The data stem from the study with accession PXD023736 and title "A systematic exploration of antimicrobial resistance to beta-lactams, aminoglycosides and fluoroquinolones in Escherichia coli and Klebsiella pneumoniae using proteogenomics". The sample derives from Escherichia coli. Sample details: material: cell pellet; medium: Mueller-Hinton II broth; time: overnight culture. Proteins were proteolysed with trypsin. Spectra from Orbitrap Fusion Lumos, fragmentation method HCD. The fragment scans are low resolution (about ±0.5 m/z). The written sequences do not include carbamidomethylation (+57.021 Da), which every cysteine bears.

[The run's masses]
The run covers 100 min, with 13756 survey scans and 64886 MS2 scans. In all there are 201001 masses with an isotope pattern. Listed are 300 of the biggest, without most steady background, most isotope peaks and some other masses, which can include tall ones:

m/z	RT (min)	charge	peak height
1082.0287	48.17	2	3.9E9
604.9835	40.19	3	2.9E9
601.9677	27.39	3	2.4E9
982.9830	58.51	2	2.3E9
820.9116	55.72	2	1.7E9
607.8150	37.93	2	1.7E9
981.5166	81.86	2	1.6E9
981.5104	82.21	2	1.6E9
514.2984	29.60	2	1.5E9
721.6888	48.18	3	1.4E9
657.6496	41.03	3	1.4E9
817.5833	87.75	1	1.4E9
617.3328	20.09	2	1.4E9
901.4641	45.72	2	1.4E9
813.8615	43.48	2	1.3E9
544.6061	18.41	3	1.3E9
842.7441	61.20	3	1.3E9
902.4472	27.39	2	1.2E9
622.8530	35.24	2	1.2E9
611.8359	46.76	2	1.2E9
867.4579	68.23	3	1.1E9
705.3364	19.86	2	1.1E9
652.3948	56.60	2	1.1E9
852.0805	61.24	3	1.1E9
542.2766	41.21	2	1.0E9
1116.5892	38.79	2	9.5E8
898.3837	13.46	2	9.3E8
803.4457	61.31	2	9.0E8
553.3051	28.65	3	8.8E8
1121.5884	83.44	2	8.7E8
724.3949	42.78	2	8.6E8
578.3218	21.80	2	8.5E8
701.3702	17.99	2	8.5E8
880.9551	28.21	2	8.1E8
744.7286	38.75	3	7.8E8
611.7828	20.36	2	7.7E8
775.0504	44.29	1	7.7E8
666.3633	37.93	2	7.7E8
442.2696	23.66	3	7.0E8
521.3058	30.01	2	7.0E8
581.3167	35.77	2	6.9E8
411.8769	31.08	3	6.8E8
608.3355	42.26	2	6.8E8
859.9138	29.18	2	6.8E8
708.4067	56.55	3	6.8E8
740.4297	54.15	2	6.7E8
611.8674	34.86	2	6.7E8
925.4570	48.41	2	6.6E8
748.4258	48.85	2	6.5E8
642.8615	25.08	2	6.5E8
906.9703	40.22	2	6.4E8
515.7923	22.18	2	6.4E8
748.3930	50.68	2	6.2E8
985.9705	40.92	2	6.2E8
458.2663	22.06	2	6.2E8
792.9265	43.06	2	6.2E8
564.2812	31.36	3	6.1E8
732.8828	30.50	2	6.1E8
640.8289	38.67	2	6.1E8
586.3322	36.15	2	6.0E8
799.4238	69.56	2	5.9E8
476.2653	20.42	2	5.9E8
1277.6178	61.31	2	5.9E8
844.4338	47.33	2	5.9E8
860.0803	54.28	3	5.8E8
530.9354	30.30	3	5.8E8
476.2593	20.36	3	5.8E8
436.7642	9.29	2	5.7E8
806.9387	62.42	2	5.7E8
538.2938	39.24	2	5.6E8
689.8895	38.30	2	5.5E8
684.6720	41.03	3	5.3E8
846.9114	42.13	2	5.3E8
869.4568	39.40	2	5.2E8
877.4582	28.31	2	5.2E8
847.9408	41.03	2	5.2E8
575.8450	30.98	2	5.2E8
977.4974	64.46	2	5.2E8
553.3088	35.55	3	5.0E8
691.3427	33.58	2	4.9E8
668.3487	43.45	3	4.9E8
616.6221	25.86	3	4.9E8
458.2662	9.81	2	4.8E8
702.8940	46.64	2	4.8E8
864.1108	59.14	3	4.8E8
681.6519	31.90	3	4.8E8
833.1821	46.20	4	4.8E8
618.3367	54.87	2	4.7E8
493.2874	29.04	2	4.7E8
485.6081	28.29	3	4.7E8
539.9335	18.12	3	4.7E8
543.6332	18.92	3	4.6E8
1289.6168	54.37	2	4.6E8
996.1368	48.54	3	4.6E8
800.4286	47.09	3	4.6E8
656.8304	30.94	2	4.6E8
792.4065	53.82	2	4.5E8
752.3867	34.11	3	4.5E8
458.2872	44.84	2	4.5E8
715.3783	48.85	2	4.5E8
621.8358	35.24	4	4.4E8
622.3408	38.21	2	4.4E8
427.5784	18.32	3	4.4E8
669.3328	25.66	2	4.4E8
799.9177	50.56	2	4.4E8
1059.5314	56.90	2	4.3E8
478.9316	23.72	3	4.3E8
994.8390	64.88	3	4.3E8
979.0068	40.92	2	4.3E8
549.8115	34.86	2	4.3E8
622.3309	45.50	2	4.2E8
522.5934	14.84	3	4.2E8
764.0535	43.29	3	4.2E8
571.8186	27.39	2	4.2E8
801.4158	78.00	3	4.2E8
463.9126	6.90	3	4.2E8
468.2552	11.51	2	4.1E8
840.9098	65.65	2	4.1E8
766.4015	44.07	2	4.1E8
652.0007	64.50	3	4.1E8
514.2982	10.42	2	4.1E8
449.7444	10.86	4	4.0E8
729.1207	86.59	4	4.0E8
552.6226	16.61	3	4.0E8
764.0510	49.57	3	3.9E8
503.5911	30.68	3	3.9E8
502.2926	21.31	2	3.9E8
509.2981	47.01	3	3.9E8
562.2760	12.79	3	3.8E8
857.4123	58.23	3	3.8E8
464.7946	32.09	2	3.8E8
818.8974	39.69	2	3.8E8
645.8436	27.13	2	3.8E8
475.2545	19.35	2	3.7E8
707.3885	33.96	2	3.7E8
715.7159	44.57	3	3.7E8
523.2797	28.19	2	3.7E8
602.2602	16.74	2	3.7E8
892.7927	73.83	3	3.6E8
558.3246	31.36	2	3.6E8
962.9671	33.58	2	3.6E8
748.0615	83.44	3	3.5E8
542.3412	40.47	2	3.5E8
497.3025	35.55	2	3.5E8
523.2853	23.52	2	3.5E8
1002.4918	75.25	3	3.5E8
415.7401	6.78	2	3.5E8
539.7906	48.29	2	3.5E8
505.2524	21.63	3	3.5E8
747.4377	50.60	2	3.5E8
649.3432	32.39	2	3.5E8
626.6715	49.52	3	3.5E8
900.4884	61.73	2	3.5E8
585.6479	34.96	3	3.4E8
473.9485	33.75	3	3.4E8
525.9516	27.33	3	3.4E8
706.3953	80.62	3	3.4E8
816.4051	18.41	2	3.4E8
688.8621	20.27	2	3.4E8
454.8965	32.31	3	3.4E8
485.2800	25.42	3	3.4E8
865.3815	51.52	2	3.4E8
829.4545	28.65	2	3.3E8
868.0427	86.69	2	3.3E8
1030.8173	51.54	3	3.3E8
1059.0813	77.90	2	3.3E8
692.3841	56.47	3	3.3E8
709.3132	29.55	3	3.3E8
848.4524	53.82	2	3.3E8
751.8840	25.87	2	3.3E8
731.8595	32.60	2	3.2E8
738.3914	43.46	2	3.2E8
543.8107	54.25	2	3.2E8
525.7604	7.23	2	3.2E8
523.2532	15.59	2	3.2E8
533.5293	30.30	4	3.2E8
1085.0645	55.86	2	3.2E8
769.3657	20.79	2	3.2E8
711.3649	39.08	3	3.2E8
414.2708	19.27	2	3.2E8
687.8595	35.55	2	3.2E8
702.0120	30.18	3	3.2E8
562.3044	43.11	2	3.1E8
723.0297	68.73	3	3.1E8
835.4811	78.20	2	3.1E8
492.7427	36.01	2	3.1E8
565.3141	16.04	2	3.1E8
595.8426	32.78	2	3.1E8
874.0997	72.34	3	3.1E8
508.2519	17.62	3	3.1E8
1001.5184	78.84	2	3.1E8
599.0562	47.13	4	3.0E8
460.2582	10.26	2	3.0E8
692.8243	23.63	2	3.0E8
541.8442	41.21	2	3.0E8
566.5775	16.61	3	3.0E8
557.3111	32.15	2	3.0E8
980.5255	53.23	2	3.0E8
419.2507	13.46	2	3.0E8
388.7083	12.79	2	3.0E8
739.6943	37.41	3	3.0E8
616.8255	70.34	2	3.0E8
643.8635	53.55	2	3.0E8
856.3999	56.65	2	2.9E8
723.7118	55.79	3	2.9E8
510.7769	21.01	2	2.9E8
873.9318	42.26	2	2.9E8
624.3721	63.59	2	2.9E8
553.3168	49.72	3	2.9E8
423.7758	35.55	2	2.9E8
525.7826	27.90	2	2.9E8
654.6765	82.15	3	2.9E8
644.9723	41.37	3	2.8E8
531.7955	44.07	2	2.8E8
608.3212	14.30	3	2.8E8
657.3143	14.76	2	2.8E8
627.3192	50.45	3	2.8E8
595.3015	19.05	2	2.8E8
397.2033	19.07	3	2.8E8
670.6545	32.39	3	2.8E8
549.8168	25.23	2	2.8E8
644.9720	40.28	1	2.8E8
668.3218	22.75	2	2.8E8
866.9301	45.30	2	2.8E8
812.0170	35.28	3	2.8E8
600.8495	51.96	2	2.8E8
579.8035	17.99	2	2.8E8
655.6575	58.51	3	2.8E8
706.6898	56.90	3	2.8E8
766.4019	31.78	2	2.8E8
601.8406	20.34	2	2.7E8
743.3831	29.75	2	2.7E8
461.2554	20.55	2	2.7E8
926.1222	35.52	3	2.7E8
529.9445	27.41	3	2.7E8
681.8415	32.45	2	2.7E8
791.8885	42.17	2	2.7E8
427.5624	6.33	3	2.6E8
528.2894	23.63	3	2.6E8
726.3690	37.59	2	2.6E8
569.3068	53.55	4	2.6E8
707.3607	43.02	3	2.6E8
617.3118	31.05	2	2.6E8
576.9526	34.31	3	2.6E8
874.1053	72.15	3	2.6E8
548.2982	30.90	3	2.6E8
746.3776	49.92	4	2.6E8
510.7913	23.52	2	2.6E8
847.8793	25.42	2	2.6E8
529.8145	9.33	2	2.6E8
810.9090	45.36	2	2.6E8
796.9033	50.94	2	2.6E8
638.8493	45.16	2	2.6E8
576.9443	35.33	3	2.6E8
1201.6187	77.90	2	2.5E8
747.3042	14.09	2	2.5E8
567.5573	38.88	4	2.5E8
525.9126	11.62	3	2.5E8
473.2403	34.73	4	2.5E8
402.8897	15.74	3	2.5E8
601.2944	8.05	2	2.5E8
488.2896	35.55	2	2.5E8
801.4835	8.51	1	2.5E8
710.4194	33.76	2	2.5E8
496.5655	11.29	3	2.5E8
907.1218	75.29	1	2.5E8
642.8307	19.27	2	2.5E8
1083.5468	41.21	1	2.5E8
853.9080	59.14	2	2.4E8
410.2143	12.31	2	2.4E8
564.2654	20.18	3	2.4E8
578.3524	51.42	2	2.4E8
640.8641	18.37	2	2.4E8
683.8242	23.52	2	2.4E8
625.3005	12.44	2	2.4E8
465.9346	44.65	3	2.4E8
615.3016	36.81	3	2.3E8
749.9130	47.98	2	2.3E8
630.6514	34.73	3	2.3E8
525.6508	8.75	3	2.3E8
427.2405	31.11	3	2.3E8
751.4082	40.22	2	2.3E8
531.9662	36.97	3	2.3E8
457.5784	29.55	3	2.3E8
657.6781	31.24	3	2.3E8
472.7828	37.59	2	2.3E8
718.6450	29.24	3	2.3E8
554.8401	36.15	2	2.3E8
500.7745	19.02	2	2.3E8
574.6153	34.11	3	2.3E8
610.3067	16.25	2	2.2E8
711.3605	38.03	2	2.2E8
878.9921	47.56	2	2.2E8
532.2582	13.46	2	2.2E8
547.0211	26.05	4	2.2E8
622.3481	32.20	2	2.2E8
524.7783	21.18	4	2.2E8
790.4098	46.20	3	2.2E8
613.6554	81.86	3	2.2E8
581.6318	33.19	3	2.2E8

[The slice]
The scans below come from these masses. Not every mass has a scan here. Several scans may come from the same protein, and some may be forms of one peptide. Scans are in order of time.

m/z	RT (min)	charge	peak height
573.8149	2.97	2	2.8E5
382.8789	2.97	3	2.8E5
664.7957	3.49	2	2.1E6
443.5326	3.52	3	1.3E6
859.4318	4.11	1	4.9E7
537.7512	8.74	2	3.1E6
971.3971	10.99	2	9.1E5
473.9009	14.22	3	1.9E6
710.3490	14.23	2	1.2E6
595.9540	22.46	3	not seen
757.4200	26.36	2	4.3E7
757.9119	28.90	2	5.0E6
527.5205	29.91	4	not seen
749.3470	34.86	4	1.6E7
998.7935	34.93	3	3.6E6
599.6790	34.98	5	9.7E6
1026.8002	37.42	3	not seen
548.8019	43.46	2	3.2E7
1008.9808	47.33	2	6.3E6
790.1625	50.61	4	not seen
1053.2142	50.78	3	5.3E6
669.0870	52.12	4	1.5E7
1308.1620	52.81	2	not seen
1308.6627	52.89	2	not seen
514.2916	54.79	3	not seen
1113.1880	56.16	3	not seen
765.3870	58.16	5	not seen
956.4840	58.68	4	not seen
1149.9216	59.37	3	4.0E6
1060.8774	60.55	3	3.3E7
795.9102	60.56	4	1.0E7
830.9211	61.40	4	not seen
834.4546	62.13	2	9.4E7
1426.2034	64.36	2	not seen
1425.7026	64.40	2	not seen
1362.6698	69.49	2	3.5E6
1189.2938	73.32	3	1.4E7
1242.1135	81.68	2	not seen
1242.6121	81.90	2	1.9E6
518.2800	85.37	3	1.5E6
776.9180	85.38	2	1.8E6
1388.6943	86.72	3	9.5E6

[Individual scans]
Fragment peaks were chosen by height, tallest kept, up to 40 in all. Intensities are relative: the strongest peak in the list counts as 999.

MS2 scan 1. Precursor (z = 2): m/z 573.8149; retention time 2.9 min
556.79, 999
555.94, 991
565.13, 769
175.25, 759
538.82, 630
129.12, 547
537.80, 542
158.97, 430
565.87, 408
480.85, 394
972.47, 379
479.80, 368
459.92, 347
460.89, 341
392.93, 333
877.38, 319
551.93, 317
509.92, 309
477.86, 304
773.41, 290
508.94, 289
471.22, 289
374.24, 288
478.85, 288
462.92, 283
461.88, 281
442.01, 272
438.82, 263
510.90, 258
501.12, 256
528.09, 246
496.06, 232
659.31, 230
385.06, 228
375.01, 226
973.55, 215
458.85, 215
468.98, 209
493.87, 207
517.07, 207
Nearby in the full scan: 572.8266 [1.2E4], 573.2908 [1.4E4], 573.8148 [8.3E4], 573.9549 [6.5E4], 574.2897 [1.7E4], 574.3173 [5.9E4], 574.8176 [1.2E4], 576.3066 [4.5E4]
Fragment ions:
175.25 y1 +R
374.24 y3 +AK
877.38 y8
385.06 b3 +LRD
773.41 b7
972.47 b9 +AK
565.13 precursor-H2O 2+
973.55 b9 iso1
Candidate sequences: {"LRDTSAEAKR": "90%"}
Protein: Galactose-proton symporter (galP, P0AEP1)

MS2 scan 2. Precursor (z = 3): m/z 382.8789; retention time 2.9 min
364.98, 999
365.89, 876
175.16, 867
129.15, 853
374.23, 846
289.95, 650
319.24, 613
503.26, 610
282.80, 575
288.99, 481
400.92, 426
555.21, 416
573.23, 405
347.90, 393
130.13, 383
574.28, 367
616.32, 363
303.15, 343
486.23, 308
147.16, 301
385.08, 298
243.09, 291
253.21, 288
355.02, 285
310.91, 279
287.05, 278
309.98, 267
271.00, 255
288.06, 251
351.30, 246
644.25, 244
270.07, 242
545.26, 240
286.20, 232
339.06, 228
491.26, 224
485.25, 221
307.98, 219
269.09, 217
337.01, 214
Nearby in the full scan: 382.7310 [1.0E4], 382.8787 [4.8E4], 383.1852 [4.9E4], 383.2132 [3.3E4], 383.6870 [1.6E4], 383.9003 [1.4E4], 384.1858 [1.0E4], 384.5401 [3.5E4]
Same neutral mass as scan 1, at another charge and at about the same time. Recurring here: that scan's b3, y1 and y3.
Fragment ions:
175.16 y1 +R
303.15 y2 +K
374.23 y3 +A
503.26 y4 +E
270.07 b2 +LR
385.08 b3 +D
486.23 b4 +T
573.23 b5 +S
287.05 b5 2+
644.25 b6 +A
286.20 y2-NH3
485.25 y4-H2O
253.21 b2-NH3
Candidate sequences: {"LRDTSAEAKR": "99%"}
Protein: Galactose-proton symporter (galP, P0AEP1)

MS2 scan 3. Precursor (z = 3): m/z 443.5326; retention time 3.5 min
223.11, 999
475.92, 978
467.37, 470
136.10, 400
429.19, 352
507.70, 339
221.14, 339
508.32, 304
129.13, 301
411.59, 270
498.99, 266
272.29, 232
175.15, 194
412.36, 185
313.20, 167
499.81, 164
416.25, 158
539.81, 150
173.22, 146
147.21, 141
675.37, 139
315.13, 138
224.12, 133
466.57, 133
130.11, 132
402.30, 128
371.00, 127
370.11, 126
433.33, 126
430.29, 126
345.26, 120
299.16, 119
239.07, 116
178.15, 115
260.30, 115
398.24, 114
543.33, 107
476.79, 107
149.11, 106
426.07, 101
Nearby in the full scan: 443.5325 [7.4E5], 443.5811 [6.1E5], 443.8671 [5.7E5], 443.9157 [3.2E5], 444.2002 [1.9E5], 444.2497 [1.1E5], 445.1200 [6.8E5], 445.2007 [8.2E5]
Fragment ions:
175.15 y1 +R
345.26 y5 2+
402.30 y6 2+ +N
475.92 y7 2+ +M[Oxidation]
539.81 y8 2+ +Q
313.20 y2-H2O
223.11 a2
136.10 Y immonium
Candidate sequences: {"SYQM[Oxidation]NPM[Oxidation]NRR": "99%"}
Protein: Delta-aminolevulinic acid dehydratase (hemB, P0ACB2)

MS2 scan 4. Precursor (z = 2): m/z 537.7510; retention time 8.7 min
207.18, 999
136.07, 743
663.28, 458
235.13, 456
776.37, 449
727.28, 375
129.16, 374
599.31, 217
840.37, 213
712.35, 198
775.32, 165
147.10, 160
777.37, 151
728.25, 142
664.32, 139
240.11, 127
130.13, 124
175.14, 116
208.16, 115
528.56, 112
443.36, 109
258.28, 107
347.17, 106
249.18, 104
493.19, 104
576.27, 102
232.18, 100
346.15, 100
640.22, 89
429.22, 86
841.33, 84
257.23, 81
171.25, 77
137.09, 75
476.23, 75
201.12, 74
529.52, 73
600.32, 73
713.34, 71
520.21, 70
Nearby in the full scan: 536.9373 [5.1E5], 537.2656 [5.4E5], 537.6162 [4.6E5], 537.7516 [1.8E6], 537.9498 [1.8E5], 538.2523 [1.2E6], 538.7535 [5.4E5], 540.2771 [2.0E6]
Fragment ions:
147.10 y1 +K
346.15 y3 +AQ
493.19 y4 +M[Oxidation]
640.22 y5 +M[Oxidation]
727.28 y6 +S
840.37 y7 +L
235.13 b2 +AY
129.16 y1-H2O
257.23 y2-H2O
476.23 y4-NH3
207.18 a2
528.56 precursor-H2O 2+
136.07 Y immonium
728.25 y6 iso1
841.33 y7 iso1
Candidate sequences: {"AYLSM[Oxidation]M[Oxidation]AQK": "99%"}
Protein: HTH-type transcriptional repressor PurR (purR, P0ACP8)

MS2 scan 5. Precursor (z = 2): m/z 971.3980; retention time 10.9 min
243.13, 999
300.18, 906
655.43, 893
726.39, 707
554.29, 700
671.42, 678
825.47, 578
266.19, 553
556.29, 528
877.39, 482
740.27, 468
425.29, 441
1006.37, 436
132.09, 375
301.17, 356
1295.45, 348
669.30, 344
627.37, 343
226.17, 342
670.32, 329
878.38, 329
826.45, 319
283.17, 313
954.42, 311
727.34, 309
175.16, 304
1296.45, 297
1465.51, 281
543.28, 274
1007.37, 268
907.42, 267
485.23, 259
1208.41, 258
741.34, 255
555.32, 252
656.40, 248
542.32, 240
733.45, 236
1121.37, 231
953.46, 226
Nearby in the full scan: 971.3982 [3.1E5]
Fragment ions:
175.16 y1 +R
425.29 y3 +YS
554.29 y4 +E
669.30 y5 +D
740.27 y6 +A
877.39 y7 +H
1006.37 y8 +E
1121.37 y9 +D
1208.41 y10 +S
1295.45 y11 +S
243.13 b2 +NQ
300.18 b3 +G
226.17 b2-NH3
283.17 b3-NH3
555.32 y4 iso1
741.34 y6 iso1
878.38 y7 iso1
1007.37 y8 iso1
1296.45 y11 iso1
Candidate sequences: {"NQGLSM[Oxidation]SSDEHADEYSR": "99%"}
Protein: PF03932 family protein CutC (cutC, P67826)

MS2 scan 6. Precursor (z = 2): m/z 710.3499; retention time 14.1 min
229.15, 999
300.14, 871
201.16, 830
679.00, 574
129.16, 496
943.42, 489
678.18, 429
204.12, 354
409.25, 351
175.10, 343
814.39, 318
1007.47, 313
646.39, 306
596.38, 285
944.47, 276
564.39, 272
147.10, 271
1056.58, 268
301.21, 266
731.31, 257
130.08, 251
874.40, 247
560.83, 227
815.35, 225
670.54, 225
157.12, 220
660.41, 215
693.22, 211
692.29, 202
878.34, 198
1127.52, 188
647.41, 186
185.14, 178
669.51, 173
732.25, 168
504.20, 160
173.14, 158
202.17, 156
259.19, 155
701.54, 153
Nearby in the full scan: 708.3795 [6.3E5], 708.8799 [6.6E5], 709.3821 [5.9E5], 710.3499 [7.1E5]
Fragment ions:
147.10 y1 +K
204.12 y2 +G
660.41 y6
731.31 y7 +A
878.34 y8 +M[Oxidation]
1007.47 y9 +E
504.20 y9 2+
560.83 y10 2+ +L
596.38 y11 2+ +A
229.15 b2 +DL
300.14 b3 +A
874.40 b8
129.16 y1-H2O
201.16 a2
701.54 precursor-H2O 2+
Candidate sequences: {"DLALEM[Oxidation]ANRGEGK": "99%"}
Protein: Cysteine synthase B (cysM, P16703)

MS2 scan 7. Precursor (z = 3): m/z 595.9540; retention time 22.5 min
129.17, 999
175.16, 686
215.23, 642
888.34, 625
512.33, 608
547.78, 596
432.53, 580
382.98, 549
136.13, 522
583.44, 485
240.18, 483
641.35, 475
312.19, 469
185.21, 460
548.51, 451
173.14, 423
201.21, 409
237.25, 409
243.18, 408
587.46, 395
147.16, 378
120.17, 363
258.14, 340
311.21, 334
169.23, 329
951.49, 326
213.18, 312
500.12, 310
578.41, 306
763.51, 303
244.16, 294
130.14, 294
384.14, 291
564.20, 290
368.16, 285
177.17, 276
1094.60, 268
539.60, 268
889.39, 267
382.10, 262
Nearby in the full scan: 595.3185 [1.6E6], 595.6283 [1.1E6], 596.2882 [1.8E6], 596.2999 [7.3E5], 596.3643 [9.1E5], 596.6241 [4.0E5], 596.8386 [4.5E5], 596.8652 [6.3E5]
Fragment ions:
175.16 y1 +R
312.19 y2 +H
213.18 y3 2+ +L
512.33 y4 +S
888.34 y7 +GW[Trp->Kynurenin]E
243.18 b2 +IE
215.23 a2
564.20 b10-H2O 2+ or y9-H2O 2+
641.35 y5 or b6
889.39 y7 iso1
Candidate sequences: {"IEQQAAEQGW[Trp->Kynurenin]ESLHR": "85%"}
Protein: tRNA dimethylallyltransferase (miaA, P16384)

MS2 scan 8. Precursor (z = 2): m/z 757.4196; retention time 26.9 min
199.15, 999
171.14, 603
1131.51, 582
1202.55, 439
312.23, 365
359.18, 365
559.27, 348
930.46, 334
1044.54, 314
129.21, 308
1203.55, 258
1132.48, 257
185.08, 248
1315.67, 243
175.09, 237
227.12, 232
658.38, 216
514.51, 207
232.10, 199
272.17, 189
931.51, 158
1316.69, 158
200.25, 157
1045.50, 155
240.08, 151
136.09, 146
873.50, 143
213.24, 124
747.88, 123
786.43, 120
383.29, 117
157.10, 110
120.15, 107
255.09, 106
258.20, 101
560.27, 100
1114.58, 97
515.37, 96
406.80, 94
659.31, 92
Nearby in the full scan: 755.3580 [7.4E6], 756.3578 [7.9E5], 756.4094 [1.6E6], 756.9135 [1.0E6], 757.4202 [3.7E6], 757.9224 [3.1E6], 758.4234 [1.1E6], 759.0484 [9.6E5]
Fragment ions:
175.09 y1 +R
272.17 y2 +P
359.18 y3 +S
559.27 y5 +TV
658.38 y6 +V
786.43 y7 +Q
873.50 y8 +S
930.46 y9 +G
1044.54 y10 +N
1131.51 y11 +S
1202.55 y12 +A
1315.67 y13 +L
199.15 b2 +VV
312.23 b3 +L
383.29 b4 +A
157.10 y1-H2O
255.09 y2-NH3
1114.58 y11-NH3
171.14 a2
560.27 y5 iso1
659.31 y6 iso1
931.51 y9 iso1
1045.50 y10 iso1
1132.48 y11 iso1
1203.55 y12 iso1
1316.69 y13 iso1
Candidate sequences: {"VVLASNGSQVTVSPR": "99%"}
Protein: Outer membrane lipoprotein SlyB (slyB, P0A906)

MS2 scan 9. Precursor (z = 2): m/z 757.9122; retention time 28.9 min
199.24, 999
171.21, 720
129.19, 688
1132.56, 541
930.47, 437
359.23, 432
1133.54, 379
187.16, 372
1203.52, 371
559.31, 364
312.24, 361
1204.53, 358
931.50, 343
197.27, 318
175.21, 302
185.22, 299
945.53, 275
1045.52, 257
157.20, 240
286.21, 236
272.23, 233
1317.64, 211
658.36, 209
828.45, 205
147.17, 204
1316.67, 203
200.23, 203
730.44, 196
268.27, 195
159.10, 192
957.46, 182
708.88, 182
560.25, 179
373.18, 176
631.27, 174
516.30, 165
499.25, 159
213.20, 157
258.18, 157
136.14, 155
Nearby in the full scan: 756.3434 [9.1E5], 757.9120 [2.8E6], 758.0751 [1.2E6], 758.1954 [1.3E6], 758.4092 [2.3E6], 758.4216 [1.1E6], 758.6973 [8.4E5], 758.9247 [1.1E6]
Fragment ions:
175.21 y1 +R
272.23 y2 +P
359.23 y3 +S
559.31 y5 +TV
658.36 y6 +V
930.47 y9 +GSQ
1045.52 y10 +N[Deamidated]
1132.56 y11 +S
1203.52 y12 +A
1316.67 y13 +L
199.24 b2 +VV
312.24 b3 +L
157.20 y1-H2O
171.21 a2
560.25 y5 iso1
1133.54 y11 iso1
1317.64 y13 iso1
Candidate sequences: {"VVLASN[Deamidated]GSQVTVSPR": "40%"}
Protein: Outer membrane lipoprotein SlyB (slyB, P0A906), if the peptide is right

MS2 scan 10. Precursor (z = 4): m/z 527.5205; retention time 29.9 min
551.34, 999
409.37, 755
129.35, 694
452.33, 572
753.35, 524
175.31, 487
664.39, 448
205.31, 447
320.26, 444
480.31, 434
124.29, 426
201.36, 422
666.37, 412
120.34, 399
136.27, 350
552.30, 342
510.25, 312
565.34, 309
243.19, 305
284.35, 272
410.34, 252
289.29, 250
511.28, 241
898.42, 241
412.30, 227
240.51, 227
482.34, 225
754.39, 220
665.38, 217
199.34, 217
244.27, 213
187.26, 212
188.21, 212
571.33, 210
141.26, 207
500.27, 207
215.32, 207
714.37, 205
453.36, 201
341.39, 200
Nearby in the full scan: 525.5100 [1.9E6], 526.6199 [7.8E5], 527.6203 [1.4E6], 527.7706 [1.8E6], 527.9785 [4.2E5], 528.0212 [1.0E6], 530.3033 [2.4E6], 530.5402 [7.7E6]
Fragment ions:
175.31 y1 +R
409.37 y3 +PH
480.31 y4 +A
551.34 y5 +A
664.39 y6 +L
320.26 b3 +GM[Oxidation]D
898.42 b18 2+
187.26 b2-H2O
205.31 b2 or y3 2+
410.34 y3 iso1
552.30 y5 iso1
665.38 y6 iso1
Candidate sequences: {"GM[Oxidation]DIGTAKPNAEELLAAPHR": "99%"}
Protein: tRNA dimethylallyltransferase (miaA, P16384)

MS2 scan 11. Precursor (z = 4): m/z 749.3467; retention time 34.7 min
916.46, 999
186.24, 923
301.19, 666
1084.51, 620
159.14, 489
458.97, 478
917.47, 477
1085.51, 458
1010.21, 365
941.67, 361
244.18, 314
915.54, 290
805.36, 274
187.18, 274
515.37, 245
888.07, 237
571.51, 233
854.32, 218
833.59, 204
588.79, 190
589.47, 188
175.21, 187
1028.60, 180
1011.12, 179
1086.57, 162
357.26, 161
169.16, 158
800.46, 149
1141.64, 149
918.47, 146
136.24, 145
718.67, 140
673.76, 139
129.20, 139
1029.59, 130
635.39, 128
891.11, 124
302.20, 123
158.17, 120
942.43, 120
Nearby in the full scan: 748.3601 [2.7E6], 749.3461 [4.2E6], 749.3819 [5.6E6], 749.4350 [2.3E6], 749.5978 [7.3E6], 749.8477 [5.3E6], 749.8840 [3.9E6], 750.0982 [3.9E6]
Fragment ions:
175.21 y1 +R
515.37 y5
915.54 y8 +RED
718.67 y13 2+
833.59 y15 2+ +ET
891.11 y16 2+ +D
941.67 y17 2+ +T
1010.21 y18 2+ +H
673.76 y18 3+
805.36 y22 3+
854.32 y23 3+ +F
888.07 y24 3+ +T
158.17 y1-NH3
169.16 b2-H2O
159.14 a2
Candidate sequences: {"SVM[Oxidation]TFGISHHTDETGSDAW[Trp->Kynurenin]REDGLVAR": "80%"}
Protein: Delta-aminolevulinic acid dehydratase (hemB, P0ACB2), if the peptide is right

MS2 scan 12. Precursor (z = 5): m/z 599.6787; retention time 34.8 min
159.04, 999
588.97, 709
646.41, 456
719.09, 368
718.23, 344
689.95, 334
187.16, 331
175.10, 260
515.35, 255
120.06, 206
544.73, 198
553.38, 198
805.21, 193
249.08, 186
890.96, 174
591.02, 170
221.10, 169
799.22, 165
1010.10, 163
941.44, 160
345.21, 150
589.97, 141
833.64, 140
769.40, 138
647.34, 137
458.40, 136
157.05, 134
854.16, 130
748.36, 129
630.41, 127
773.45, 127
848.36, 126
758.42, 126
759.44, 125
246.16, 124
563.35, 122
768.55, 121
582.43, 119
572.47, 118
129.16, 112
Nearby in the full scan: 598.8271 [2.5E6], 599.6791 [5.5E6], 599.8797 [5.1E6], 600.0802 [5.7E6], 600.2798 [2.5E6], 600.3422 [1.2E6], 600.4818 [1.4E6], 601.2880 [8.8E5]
Fragment ions:
175.10 y1 +R
246.16 y2 +A
345.21 y3 +V
458.40 y4 +L
515.35 y5 +G
630.41 y6 +D
553.38 y9 2+ +W[Trp->Kynurenin]RE
588.97 y10 2+ +A
646.41 y11 2+ +D
689.95 y12 2+ +S
718.23 y13 2+ +G
833.64 y15 2+ +ET
890.96 y16 2+ +D
941.44 y17 2+ +T
1010.10 y18 2+ +H
805.21 y22 3+
854.16 y23 3+ +F
187.16 b2 +SV
582.43 b5 +M[Oxidation]TF
157.05 y1-H2O
159.04 a2
120.06 F immonium
Candidate sequences: {"SVM[Oxidation]TFGISHHTDETGSDAW[Trp->Kynurenin]REDGLVAR": "85%"}
Protein: Delta-aminolevulinic acid dehydratase (hemB, P0ACB2)

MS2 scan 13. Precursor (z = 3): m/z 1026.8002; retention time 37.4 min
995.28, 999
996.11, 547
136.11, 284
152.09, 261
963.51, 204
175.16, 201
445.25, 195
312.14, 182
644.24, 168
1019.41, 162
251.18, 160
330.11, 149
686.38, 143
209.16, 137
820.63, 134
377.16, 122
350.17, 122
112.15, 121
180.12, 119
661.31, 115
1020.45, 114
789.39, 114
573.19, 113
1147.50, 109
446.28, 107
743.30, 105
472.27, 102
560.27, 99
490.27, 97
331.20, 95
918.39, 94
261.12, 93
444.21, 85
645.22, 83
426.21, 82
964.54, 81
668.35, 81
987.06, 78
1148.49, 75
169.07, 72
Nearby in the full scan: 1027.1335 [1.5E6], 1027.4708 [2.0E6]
Fragment ions:
175.16 y1 +R
445.25 y4 +NGV
560.27 y5 +D
661.31 y6 +T
789.39 y7 +Q
918.39 y8 +E
1019.41 y9 +T
1147.50 y10 +Q
261.12 b2 +IM[Oxidation]
490.27 b5 +TGA
686.38 b7 +PV
644.24 y6-NH3
472.27 b5-H2O
668.35 b7-H2O
645.22 y6-NH3 iso1
1020.45 y9 iso1
Candidate sequences: {"IM[Oxidation]TGAPVPEGCEAVVM[Oxidation]QEQTEQTDNGVR": "90%"}
Protein: a variant or close relative of Molybdopterin molybdenumtransferase (moeA, P12281)

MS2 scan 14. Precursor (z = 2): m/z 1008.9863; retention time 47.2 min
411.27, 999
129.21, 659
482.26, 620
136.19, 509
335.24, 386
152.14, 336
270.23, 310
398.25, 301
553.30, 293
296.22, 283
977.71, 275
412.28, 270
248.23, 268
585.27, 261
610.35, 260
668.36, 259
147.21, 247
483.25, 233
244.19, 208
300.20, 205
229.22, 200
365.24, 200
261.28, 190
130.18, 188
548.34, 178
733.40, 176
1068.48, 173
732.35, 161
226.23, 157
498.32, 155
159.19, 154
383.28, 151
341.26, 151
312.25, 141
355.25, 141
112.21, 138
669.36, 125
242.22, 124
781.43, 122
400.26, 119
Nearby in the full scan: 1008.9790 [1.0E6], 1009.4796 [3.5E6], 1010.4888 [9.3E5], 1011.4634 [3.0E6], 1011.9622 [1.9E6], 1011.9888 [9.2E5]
Fragment ions:
147.21 y1 +K
248.23 y2 +T
335.24 y3 +S
498.32 y4 +Y
585.27 y5 +S
732.35 y6 +M[Oxidation]
112.21 b1 +[Gln->pyro-Glu]-Q
296.22 b3 +AL
411.27 b4 +D
482.26 b5 +A
553.30 b6 +A
610.35 b7 +G
129.21 y1-H2O
383.28 a4
136.19 Y immonium
412.28 b4 iso1
483.25 b5 iso1
Candidate sequences: {"[Gln->pyro-Glu]-QALDAAGFKDTAIM[Oxidation]SYSTK": "99%"}
Protein: Delta-aminolevulinic acid dehydratase (hemB, P0ACB2)

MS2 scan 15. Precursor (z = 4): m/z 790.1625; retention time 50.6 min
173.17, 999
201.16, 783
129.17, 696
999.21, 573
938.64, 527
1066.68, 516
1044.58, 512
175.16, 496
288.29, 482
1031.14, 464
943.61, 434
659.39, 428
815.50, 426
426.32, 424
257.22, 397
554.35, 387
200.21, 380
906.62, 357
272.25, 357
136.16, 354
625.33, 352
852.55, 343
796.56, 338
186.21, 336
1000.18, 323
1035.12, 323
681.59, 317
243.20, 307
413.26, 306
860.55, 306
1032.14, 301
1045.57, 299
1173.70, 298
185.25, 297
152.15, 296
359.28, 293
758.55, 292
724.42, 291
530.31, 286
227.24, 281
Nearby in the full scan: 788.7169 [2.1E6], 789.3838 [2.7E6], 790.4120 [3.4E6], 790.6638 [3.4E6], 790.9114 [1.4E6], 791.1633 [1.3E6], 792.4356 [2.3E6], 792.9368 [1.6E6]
Fragment ions:
175.16 y1 +R
288.29 y2 +I
530.31 y4 +LE
659.39 y5 +E
758.55 y6 +V
815.50 y7 +G
943.61 y8 +Q
1044.58 y9 +T
796.56 y14 2+
860.55 y15 2+ +Q
938.64 y17 2+ +GV
1031.14 y19 2+ +GQ
1066.68 y20 2+ +A
201.16 b2 +SL
272.25 b3 +A
426.32 b5-H2O
554.35 b7-H2O
724.42 b9-H2O
173.17 a2
1045.57 y9 iso1
Candidate sequences: {"SLATAAGAVAGGVAGQGVQSAM[Oxidation]NKTQGVELEIR": "90%"}
Protein: Outer membrane lipoprotein SlyB (slyB, P0A906)

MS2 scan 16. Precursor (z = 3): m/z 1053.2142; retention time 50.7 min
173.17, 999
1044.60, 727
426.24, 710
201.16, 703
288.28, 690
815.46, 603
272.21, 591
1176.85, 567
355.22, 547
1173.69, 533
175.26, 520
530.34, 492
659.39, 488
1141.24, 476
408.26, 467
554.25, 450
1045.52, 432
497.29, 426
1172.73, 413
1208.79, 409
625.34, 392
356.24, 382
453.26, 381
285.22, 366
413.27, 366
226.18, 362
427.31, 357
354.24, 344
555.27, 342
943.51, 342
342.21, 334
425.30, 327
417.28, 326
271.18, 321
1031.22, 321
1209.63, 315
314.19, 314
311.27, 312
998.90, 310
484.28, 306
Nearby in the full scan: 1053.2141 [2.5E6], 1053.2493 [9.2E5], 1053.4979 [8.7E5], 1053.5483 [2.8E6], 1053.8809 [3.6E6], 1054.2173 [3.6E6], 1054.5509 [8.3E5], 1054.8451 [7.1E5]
Same neutral mass as scan 15, in a different charge state and at about the same time. The peaks in common include scan 15's y1, y2, y4, y5, y7, y8, y9 and y19 2+.
Fragment ions:
175.26 y1 +R
288.28 y2 +I
417.28 y3 +E
530.34 y4 +L
659.39 y5 +E
815.46 y7 +GV
408.26 y7 2+
943.51 y8 +Q
1044.60 y9 +T
1172.73 y10 +K
1031.22 y19 2+
1208.79 y24 2+
201.16 b2 +SL
272.21 b3 +A
355.22 b4-H2O
426.24 b5-H2O
497.29 b6-H2O
173.17 a2
1045.52 y9 iso1
Candidate sequences: {"SLATAAGAVAGGVAGQGVQSAM[Oxidation]NKTQGVELEIR": "90%"}
Protein: Outer membrane lipoprotein SlyB (slyB, P0A906)

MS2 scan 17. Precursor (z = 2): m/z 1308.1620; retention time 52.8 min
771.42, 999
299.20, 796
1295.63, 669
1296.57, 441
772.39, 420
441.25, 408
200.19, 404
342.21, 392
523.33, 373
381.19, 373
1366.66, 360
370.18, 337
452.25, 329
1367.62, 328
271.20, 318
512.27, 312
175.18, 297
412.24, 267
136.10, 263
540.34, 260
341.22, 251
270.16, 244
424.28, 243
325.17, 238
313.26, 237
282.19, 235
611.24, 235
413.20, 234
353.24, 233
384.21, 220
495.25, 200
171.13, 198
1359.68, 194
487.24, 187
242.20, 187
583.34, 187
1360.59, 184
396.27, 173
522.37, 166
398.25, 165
Fragment ions:
175.18 y1 +R
487.24 y4 +QAI
771.42 y7 +GQV
1359.68 y13
200.19 b2 +QA
299.20 b3 +V
398.25 b4 +V
540.34 b6 +AA
611.24 b7 +A
270.16 y2-H2O
341.22 y3-H2O
342.21 y3-NH3
282.19 b3-NH3
381.19 b4-NH3
452.25 b5-NH3
522.37 b6-H2O
523.33 b6-NH3
271.20 a3
583.34 a7
772.39 y7 iso1
1360.59 y13 iso1
Candidate sequences: {"QAVVAAAAGADFIAPSAAM[Oxidation]DGQVQAIR": "90%"}
Protein: Delta-aminolevulinic acid dehydratase (hemB, P0ACB2)

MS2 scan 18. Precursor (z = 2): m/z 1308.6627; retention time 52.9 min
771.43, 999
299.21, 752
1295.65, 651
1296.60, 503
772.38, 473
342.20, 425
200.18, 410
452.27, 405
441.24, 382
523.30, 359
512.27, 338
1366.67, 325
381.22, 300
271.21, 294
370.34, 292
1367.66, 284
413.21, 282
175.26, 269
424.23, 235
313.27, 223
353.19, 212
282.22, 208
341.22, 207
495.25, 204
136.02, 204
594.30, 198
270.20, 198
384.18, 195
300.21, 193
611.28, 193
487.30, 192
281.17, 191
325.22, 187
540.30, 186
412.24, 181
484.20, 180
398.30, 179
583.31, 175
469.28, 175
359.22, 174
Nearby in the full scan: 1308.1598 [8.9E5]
Fragment ions:
175.26 y1 +R
359.22 y3 +AI
487.30 y4 +Q
771.43 y7 +GQV
200.18 b2 +QA
299.21 b3 +V
398.30 b4 +V
469.28 b5 +A
540.30 b6 +A
611.28 b7 +A
270.20 y2-H2O
341.22 y3-H2O
281.17 b3-H2O
282.22 b3-NH3
381.22 b4-NH3
452.27 b5-NH3
523.30 b6-NH3
594.30 b7-NH3
370.34 a4
441.24 a5
512.27 a6
583.31 a7
271.21 a3 or y2-NH3
772.38 y7 iso1
Candidate sequences: {"QAVVAAAAGADFIAPSAAM[Oxidation]DGQVQAIR at M+1": "80%", "QAVVAAAAGADFIAPSAAM[Oxidation]DGQ[Deamidated]VQAIR": "5%"}
Deamidation and a 13C precursor both add about 1 Da.
Protein: Delta-aminolevulinic acid dehydratase (hemB, P0ACB2)

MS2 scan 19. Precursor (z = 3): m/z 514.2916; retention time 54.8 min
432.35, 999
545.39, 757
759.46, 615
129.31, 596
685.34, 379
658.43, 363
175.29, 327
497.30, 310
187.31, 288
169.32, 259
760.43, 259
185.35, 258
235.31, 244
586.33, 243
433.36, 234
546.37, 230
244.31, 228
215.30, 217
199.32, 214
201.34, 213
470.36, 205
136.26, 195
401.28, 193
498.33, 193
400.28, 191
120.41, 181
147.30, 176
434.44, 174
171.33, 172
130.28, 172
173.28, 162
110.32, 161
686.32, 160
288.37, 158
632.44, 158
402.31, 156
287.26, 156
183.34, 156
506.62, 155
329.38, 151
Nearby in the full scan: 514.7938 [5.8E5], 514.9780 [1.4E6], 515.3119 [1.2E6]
Fragment ions:
147.30 y1 +K
432.35 y4 +GID
545.39 y5 +L
658.43 y6 +I
185.35 a2
433.36 y4 iso1
546.37 y5 iso1
Candidate sequences: {"LVQQWLDILGIDK": "90%"}
Protein: ABC transporter ATP-binding protein ModF (modF, P31060)

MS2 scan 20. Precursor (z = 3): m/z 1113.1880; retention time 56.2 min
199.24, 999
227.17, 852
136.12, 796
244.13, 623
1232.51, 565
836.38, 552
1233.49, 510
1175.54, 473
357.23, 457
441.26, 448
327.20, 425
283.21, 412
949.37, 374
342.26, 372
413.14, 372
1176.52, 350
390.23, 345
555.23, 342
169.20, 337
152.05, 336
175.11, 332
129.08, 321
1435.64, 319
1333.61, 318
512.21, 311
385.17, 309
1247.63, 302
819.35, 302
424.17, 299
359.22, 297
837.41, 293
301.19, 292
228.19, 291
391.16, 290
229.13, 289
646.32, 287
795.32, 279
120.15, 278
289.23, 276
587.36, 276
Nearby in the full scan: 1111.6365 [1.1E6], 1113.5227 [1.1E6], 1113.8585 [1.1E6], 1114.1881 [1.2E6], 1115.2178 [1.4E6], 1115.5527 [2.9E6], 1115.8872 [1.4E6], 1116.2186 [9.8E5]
Fragment ions:
175.11 y1 +R
289.23 y3 +GG
390.23 y4 +T
646.32 y6 +QQ
836.38 y7 +W[Trp->Kynurenin]
949.37 y8 +I
1175.54 y10 +PE
1232.51 y11 +G
1333.61 y12 +T
227.17 b2 +LL
342.26 b3 +D
819.35 y7-NH3
199.24 a2
120.15 F immonium
136.12 Y immonium
837.41 y7 iso1
1176.52 y10 iso1
1233.49 y11 iso1
Candidate sequences: {"LLDQFNNPDNPYAHYTTTGPEIW[Trp->Kynurenin]QQTGGR": "40%"}
Protein: Cysteine synthase B (cysM, P16703), if the peptide is right

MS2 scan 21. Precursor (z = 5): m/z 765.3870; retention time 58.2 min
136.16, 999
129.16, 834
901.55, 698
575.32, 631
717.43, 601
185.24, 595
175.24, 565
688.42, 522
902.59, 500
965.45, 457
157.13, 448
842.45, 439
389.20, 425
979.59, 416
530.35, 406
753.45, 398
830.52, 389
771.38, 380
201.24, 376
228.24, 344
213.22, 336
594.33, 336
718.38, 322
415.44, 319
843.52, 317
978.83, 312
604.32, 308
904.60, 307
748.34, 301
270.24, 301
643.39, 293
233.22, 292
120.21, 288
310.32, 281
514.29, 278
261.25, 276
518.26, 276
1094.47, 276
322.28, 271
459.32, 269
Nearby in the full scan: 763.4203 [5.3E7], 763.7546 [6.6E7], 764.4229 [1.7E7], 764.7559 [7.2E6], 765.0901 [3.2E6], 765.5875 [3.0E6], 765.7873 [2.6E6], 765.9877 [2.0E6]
Fragment ions:
175.24 y1 +R
322.28 y2 +F
459.32 y3 +H
530.35 y4 +A
643.39 y5 +L
771.38 y6 +Q
842.45 y7 +A
904.60 y15 2+
604.32 b6
717.43 b7 +I
830.52 b8 +L
901.55 b9 +A
157.13 y1-H2O
753.45 y6-H2O
120.21 F immonium
136.16 Y immonium
718.38 b7 iso1
902.59 b9 iso1
Candidate sequences: {"KTSSLSILAIAGVEPYQEKPGEEYM[Oxidation]NEAQLAHFR": "90%"}
Protein: RNA polymerase-binding transcription factor DksA (dksA, P0ABS3)

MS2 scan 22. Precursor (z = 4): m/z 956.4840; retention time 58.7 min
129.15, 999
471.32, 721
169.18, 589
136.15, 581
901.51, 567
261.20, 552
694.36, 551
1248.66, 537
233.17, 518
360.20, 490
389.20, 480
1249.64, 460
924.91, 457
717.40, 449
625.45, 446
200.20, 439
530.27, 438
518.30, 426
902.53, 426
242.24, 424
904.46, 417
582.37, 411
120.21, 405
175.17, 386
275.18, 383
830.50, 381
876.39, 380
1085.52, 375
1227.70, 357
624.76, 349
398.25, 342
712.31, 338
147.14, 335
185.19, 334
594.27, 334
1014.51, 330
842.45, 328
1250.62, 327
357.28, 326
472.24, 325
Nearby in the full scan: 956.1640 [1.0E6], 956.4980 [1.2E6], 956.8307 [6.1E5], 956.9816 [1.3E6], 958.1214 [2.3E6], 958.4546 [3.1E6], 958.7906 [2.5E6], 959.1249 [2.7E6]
The same neutral mass as scan 21, at another charge. Shared peaks include that scan's b7, b8, b9, y1, y4 and y7.
Fragment ions:
175.17 y1 +R
530.27 y4 +AHF
842.45 y7 +AQL
717.40 b7
830.50 b8 +L
901.51 b9 +A
1014.51 b10 +I
120.21 F immonium
136.15 Y immonium
Candidate sequences: {"KTSSLSILAIAGVEPYQEKPGEEYM[Oxidation]NEAQLAHFR": "90%"}
Protein: RNA polymerase-binding transcription factor DksA (dksA, P0ABS3)

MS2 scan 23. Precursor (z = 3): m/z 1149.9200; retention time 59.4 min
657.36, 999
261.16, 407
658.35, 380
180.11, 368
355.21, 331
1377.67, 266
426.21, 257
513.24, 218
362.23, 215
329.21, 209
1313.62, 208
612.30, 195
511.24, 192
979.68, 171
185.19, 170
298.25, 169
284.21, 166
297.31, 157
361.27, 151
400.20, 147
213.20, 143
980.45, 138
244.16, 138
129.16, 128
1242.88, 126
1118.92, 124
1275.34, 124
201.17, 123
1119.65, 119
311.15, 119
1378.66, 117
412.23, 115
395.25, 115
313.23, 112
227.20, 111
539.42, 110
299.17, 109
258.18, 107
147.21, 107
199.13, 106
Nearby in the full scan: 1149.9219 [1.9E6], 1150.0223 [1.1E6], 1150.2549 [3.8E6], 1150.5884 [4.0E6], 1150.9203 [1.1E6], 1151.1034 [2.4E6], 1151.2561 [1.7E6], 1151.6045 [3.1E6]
Fragment ions:
147.21 y1 +K
361.27 y3 +TL
657.36 y6 +PAQ
329.21 y6 2+
261.16 b2 +IM[Oxidation]
362.23 b3 +T
129.16 y1-H2O
658.35 y6 iso1
Candidate sequences: {"IM[Oxidation]TPEQALSAGVDYM[Oxidation]VIGRPVTQSVDPAQTLK": "60%"}
Protein: Orotidine 5'-phosphate decarboxylase (pyrF, P08244), if the peptide is right

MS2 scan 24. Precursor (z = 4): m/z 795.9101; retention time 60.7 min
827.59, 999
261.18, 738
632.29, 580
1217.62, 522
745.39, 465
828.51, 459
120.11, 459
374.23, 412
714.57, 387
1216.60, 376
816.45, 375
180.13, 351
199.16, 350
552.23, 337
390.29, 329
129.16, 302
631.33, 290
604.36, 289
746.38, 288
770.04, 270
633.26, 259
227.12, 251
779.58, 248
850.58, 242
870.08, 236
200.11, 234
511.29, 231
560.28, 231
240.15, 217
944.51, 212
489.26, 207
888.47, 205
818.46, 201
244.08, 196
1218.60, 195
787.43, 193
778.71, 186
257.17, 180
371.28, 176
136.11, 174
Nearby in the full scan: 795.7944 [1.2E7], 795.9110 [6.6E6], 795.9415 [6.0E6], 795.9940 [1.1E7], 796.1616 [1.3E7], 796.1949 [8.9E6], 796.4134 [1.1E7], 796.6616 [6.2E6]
Fragment ions:
390.29 y4
489.26 y5 +V
560.28 y6 +A
631.33 y7 +A
745.39 y8 +N
816.45 y9 +A
944.51 y10 +Q
227.12 b2 +LL
257.17 b5 2+ +GTQ
129.16 y1-H2O
199.16 a2
870.08 b15 2+ or y18-H2O 2+
136.11 Y immonium
746.38 y8 iso1
Candidate sequences: {"LLGTQYISKQEYDQALADAQQANAAVTAAK": "90%"}
Protein: Multidrug efflux pump subunit AcrA (acrA, P0AE07)

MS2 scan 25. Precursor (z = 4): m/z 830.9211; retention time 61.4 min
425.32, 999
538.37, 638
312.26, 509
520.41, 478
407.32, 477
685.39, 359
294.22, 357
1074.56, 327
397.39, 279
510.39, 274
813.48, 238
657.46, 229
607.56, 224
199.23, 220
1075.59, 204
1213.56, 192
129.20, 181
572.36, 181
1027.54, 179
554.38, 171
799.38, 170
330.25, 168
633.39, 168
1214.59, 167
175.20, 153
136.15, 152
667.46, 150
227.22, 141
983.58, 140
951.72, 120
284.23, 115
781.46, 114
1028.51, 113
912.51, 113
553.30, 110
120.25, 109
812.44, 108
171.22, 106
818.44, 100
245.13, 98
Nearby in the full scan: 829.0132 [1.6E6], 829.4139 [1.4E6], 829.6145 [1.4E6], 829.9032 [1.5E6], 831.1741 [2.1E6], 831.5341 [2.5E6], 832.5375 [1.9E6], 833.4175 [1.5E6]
Fragment ions:
175.20 y1 +R
425.32 y7 2+
1074.56 y10 +PAG
799.38 b7
912.51 b8 +L
1027.54 b9 +D
781.46 b7-H2O or y14 2+
136.15 Y immonium
1028.51 b9 iso1
1075.59 y10 iso1
Candidate sequences: {"EAIRESLLDEAQGADCLM[Oxidation]VKPAGAYLDIVR at M+1": "55%"}
Protein: Delta-aminolevulinic acid dehydratase (hemB, P0ACB2), if the peptide is right

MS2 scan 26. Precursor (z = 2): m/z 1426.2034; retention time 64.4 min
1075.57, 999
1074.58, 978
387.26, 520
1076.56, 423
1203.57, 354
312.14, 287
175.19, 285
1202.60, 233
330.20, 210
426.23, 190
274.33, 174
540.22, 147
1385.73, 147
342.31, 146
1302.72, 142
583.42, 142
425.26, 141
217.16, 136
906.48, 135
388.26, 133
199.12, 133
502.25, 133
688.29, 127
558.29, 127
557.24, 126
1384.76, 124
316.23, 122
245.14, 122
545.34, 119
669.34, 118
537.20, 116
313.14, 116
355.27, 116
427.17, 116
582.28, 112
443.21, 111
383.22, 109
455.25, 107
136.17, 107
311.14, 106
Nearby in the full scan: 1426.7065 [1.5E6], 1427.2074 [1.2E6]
Fragment ions:
175.19 y1 +R
274.33 y2 +V
387.26 y3 +I
502.25 y4 +D
906.48 y8
1074.58 y10 +PA
1202.60 y11 +K
217.16 b2 +ES
330.20 b3 +L
443.21 b4 +L
558.29 b5 +D
199.12 b2-H2O
312.14 b3-H2O
425.26 b4-H2O
426.23 b4-NH3
540.22 b5-H2O
669.34 b6-H2O
136.17 Y immonium
388.26 y3 iso1
Candidate sequences: {"ESLLDEAQGADCLM[Oxidation]VKPAGAYLDIVR at M+1": "85%"}
Protein: Delta-aminolevulinic acid dehydratase (hemB, P0ACB2)

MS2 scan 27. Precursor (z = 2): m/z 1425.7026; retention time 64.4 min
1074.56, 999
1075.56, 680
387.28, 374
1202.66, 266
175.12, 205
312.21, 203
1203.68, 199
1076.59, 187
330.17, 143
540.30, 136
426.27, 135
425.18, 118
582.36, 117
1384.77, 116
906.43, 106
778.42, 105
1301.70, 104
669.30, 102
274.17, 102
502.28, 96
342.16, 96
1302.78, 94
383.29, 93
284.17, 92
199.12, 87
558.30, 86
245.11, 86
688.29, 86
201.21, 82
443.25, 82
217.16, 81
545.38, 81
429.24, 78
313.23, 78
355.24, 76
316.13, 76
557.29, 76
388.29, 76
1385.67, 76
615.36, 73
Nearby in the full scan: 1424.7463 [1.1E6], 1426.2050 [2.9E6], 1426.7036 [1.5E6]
Fragment ions:
175.12 y1 +R
274.17 y2 +V
387.28 y3 +I
502.28 y4 +D
615.36 y5 +L
778.42 y6 +Y
906.43 y8 +GA
1074.56 y10 +PA
1202.66 y11 +K
1301.70 y12 +V
217.16 b2 +ES
330.17 b3 +L
443.25 b4 +L
558.30 b5 +D
199.12 b2-H2O
312.21 b3-H2O
425.18 b4-H2O
540.30 b5-H2O
669.30 b6-H2O
388.29 y3 iso1
1075.56 y10 iso1
1203.68 y11 iso1
1302.78 y12 iso1
Candidate sequences: {"ESLLDEAQGADCLM[Oxidation]VKPAGAYLDIVR": "99%"}
Protein: Delta-aminolevulinic acid dehydratase (hemB, P0ACB2)

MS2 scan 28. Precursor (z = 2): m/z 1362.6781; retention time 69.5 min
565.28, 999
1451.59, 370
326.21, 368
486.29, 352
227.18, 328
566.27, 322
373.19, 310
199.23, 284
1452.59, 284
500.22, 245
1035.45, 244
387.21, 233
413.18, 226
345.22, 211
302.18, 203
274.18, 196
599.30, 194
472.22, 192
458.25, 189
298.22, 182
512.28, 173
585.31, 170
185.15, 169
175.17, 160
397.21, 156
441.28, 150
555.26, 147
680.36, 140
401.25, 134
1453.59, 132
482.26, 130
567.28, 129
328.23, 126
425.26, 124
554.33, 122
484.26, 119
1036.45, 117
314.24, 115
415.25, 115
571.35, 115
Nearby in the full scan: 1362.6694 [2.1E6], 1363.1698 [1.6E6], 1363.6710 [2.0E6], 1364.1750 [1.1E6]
Fragment ions:
175.17 y1 +R
274.18 y2 +V
345.22 y3 +A
565.28 y5 +GY
227.18 b2 +IL
298.22 b3 +A
500.22 b5 +SD
599.30 b6 +V
328.23 y3-NH3
482.26 b5-H2O
199.23 a2
472.22 a5
571.35 a6
680.36 y6 or b7-H2O
566.27 y5 iso1
Candidate sequences: {"ILASDVVSPLDVPGFDNSAM[Oxidation]DGYAVR": "90%"}
Protein: Molybdopterin molybdenumtransferase (moeA, P12281)

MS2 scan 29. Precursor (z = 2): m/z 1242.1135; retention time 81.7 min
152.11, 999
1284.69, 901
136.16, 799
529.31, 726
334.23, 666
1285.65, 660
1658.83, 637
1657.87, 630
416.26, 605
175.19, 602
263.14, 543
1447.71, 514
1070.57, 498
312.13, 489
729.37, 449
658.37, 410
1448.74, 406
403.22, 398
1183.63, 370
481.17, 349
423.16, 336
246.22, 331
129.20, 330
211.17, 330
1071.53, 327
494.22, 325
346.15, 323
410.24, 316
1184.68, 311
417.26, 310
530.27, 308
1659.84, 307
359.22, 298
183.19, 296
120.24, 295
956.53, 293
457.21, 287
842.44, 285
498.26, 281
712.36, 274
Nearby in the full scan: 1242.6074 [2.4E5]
Fragment ions:
175.19 y1 +R
246.22 y2 +A
359.22 y3 +I
416.26 y4 +G
529.31 y5 +L
658.37 y6 +E
729.37 y7 +A
842.44 y8 +L
956.53 y9 +N
1070.57 y10 +N
1183.63 y11 +L
1284.69 y12 +T
1447.71 y13 +Y
1657.87 y15 +PL
334.23 b3 +AFD
481.17 b4 +M[Oxidation]
712.36 y7-NH3 or b6
120.24 F immonium
136.16 Y immonium
530.27 y5 iso1
1071.53 y10 iso1
1184.68 y11 iso1
1285.65 y12 iso1
1448.74 y13 iso1
1658.83 y15 iso1
Candidate sequences: {"AFDM[Oxidation]CANPLYTLNNLAELGIAR": "90%"}
Protein: PF03932 family protein CutC (cutC, P67826)

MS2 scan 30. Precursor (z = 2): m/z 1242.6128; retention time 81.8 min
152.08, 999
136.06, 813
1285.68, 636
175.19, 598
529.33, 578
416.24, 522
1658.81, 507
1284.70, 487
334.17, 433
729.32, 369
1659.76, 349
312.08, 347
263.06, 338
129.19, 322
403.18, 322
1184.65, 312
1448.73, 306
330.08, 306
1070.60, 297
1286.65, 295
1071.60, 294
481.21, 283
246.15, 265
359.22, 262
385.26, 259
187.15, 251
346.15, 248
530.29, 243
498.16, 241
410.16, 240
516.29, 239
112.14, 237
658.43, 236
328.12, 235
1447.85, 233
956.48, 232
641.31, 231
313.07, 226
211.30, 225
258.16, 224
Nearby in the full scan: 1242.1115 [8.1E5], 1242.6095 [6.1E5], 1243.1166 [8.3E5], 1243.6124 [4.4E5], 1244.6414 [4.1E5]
Compared with scan 29, the neutral mass is about 1.00 Da heavier. Recurring here: scan 29's y1, y2, y3, y4, y5, y6, y7 and y9.
Fragment ions:
175.19 y1 +R
246.15 y2 +A
359.22 y3 +I
416.24 y4 +G
529.33 y5 +L
658.43 y6 +E
729.32 y7 +A
956.48 y9 +NL
1071.60 y10 +N[Deamidated]
1184.65 y11 +L
1285.68 y12 +T
1448.73 y13 +Y
1658.81 y15 +PL
334.17 b3 +AFD
481.21 b4 +M[Oxidation]
641.31 y6-NH3 or b5
136.06 Y immonium
530.29 y5 iso1
1286.65 y12 iso1
1659.76 y15 iso1
Candidate sequences: {"AFDM[Oxidation]CANPLYTLN[Deamidated]NLAELGIAR": "80%", "AFDM[Oxidation]CANPLYTLNNLAELGIAR at M+1": "10%"}
Deamidation and a 13C precursor both add about 1 Da.
Protein: PF03932 family protein CutC (cutC, P67826)

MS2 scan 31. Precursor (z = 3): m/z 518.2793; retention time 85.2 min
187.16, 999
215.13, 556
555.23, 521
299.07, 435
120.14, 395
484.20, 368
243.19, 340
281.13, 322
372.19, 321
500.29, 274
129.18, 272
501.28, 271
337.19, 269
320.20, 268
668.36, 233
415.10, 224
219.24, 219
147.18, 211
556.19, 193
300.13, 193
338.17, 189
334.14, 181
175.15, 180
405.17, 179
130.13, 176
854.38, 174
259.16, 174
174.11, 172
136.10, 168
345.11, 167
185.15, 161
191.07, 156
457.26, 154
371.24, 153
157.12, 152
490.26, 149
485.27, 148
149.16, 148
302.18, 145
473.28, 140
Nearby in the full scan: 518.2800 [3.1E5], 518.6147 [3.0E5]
Fragment ions:
147.18 y1 +K
337.19 y2 +W[Trp->Kynurenin]
484.20 y3 +F
555.23 y4 +A
668.36 y5 +I
854.38 y7 +GE
215.13 b2 +TI
457.26 b4 +LE
129.18 y1-H2O
187.16 a2
120.14 F immonium
485.27 y3 iso1
556.19 y4 iso1
Candidate sequences: {"TILEELGEIAFW[Trp->Kynurenin]K": "90%"}
Protein: Molybdopterin molybdenumtransferase (moeA, P12281)

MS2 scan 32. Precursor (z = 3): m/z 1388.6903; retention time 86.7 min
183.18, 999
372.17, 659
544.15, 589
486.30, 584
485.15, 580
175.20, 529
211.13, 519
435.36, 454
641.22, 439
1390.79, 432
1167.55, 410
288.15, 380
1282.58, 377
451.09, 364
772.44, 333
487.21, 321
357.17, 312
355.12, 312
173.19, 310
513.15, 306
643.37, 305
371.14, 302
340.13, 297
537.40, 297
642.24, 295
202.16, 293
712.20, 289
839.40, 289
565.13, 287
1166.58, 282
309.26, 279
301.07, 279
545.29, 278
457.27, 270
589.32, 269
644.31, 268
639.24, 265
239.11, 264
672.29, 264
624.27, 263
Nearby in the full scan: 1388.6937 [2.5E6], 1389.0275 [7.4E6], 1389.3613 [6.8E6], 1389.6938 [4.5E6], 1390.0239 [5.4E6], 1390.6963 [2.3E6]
Fragment ions:
175.20 y1 +R
288.15 y2 +L
435.36 y3 +F
839.40 y7
1167.55 y10 +VTQ
1282.58 y11 +D
202.16 b2 +SN
301.07 b3 +V
772.44 b8
Candidate sequences: {"SNVTEGALVQNGQATALATVQQLDPIYVDVTQSSN[Deamidated]DFLR": "55%"}
Protein: Multidrug efflux pump subunit AcrA (acrA, P0AE07), if the peptide is right

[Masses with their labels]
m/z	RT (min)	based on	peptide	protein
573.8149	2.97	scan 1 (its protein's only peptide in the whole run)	LRDTSAEAKR	galP (rests on one peptide)
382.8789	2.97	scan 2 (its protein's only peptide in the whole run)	LRDTSAEAKR	galP (rests on one peptide)
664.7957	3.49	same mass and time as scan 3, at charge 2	SYQM[Oxidation]NPM[Oxidation]NRR	hemB
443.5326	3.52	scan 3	SYQM[Oxidation]NPM[Oxidation]NRR	hemB
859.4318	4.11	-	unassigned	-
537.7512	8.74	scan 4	AYLSM[Oxidation]M[Oxidation]AQK	purR
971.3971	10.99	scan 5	NQGLSM[Oxidation]SSDEHADEYSR	cutC
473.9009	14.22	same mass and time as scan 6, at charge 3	DLALEM[Oxidation]ANRGEGK	cysM
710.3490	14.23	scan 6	DLALEM[Oxidation]ANRGEGK	cysM
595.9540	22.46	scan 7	IEQQAAEQGW[Trp->Kynurenin]ESLHR	miaA
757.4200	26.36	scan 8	VVLASNGSQVTVSPR	slyB
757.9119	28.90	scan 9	VVLASN[Deamidated]GSQVTVSPR (only a guess)	slyB, if the peptide is right
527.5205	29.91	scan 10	GM[Oxidation]DIGTAKPNAEELLAAPHR	miaA
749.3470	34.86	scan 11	SVM[Oxidation]TFGISHHTDETGSDAW[Trp->Kynurenin]REDGLVAR (uncertain)	hemB, if the peptide is right
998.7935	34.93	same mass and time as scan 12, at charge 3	SVM[Oxidation]TFGISHHTDETGSDAW[Trp->Kynurenin]REDGLVAR	hemB
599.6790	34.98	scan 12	SVM[Oxidation]TFGISHHTDETGSDAW[Trp->Kynurenin]REDGLVAR	hemB
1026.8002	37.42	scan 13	IM[Oxidation]TGAPVPEGCEAVVM[Oxidation]QEQTEQTDNGVR	a variant or close relative of moeA
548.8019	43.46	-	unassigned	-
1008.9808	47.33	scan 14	[Gln->pyro-Glu]-QALDAAGFKDTAIM[Oxidation]SYSTK	hemB
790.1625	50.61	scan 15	SLATAAGAVAGGVAGQGVQSAM[Oxidation]NKTQGVELEIR	slyB
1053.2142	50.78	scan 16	SLATAAGAVAGGVAGQGVQSAM[Oxidation]NKTQGVELEIR	slyB
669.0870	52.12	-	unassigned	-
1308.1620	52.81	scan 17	QAVVAAAAGADFIAPSAAM[Oxidation]DGQVQAIR	hemB
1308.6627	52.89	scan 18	QAVVAAAAGADFIAPSAAM[Oxidation]DGQVQAIR at M+1 (uncertain)	hemB
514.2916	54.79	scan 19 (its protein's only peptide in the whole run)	LVQQWLDILGIDK	modF (rests on one peptide)
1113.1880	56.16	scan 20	LLDQFNNPDNPYAHYTTTGPEIW[Trp->Kynurenin]QQTGGR (only a guess)	cysM, if the peptide is right
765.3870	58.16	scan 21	KTSSLSILAIAGVEPYQEKPGEEYM[Oxidation]NEAQLAHFR	dksA
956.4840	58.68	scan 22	KTSSLSILAIAGVEPYQEKPGEEYM[Oxidation]NEAQLAHFR	dksA
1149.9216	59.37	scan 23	IM[Oxidation]TPEQALSAGVDYM[Oxidation]VIGRPVTQSVDPAQTLK (uncertain)	pyrF, if the peptide is right
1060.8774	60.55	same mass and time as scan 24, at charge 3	LLGTQYISKQEYDQALADAQQANAAVTAAK	acrA
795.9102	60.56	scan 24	LLGTQYISKQEYDQALADAQQANAAVTAAK	acrA
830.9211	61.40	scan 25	EAIRESLLDEAQGADCLM[Oxidation]VKPAGAYLDIVR at M+1 (uncertain)	hemB, if the peptide is right
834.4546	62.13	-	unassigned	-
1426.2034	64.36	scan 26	ESLLDEAQGADCLM[Oxidation]VKPAGAYLDIVR at M+1	hemB
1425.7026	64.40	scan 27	ESLLDEAQGADCLM[Oxidation]VKPAGAYLDIVR	hemB
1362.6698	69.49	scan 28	ILASDVVSPLDVPGFDNSAM[Oxidation]DGYAVR	moeA
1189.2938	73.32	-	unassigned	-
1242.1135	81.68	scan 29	AFDM[Oxidation]CANPLYTLNNLAELGIAR	cutC
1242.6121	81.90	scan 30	AFDM[Oxidation]CANPLYTLN[Deamidated]NLAELGIAR (uncertain)	cutC
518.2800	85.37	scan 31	TILEELGEIAFW[Trp->Kynurenin]K	moeA
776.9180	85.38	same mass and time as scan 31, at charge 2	TILEELGEIAFW[Trp->Kynurenin]K	moeA
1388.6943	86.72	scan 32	SNVTEGALVQNGQATALATVQQLDPIYVDVTQSSN[Deamidated]DFLR (uncertain)	acrA, if the peptide is right

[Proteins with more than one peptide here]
- Scans 3, 12, 14, 17, 18, 26 and 27: 5 peptides of Delta-aminolevulinic acid dehydratase (hemB, P0ACB2). These scans cover residues 75-101, 150-195, 218-227 and 232-257 of its 324 residues. Scans 11 and 25 may belong here too.
- Scans 5, 29 and 30: 2 peptides of PF03932 family protein CutC (cutC, P67826). These scans cover residues 123-144 and 211-227 of its 248 residues.
- Scans 7 and 10: 2 peptides of tRNA dimethylallyltransferase (miaA, P16384). These scans cover residues 49-68 and 133-147 of its 316 residues.
- Scans 8, 15 and 16: 2 peptides of Outer membrane lipoprotein SlyB (slyB, P0A906). These scans cover residues 85-117 and 141-155 of its 155 residues. Scan 9 may belong here too.
- Scans 13, 28 and 31: 3 peptides of Molybdopterin molybdenumtransferase (moeA, P12281) or of its close relatives.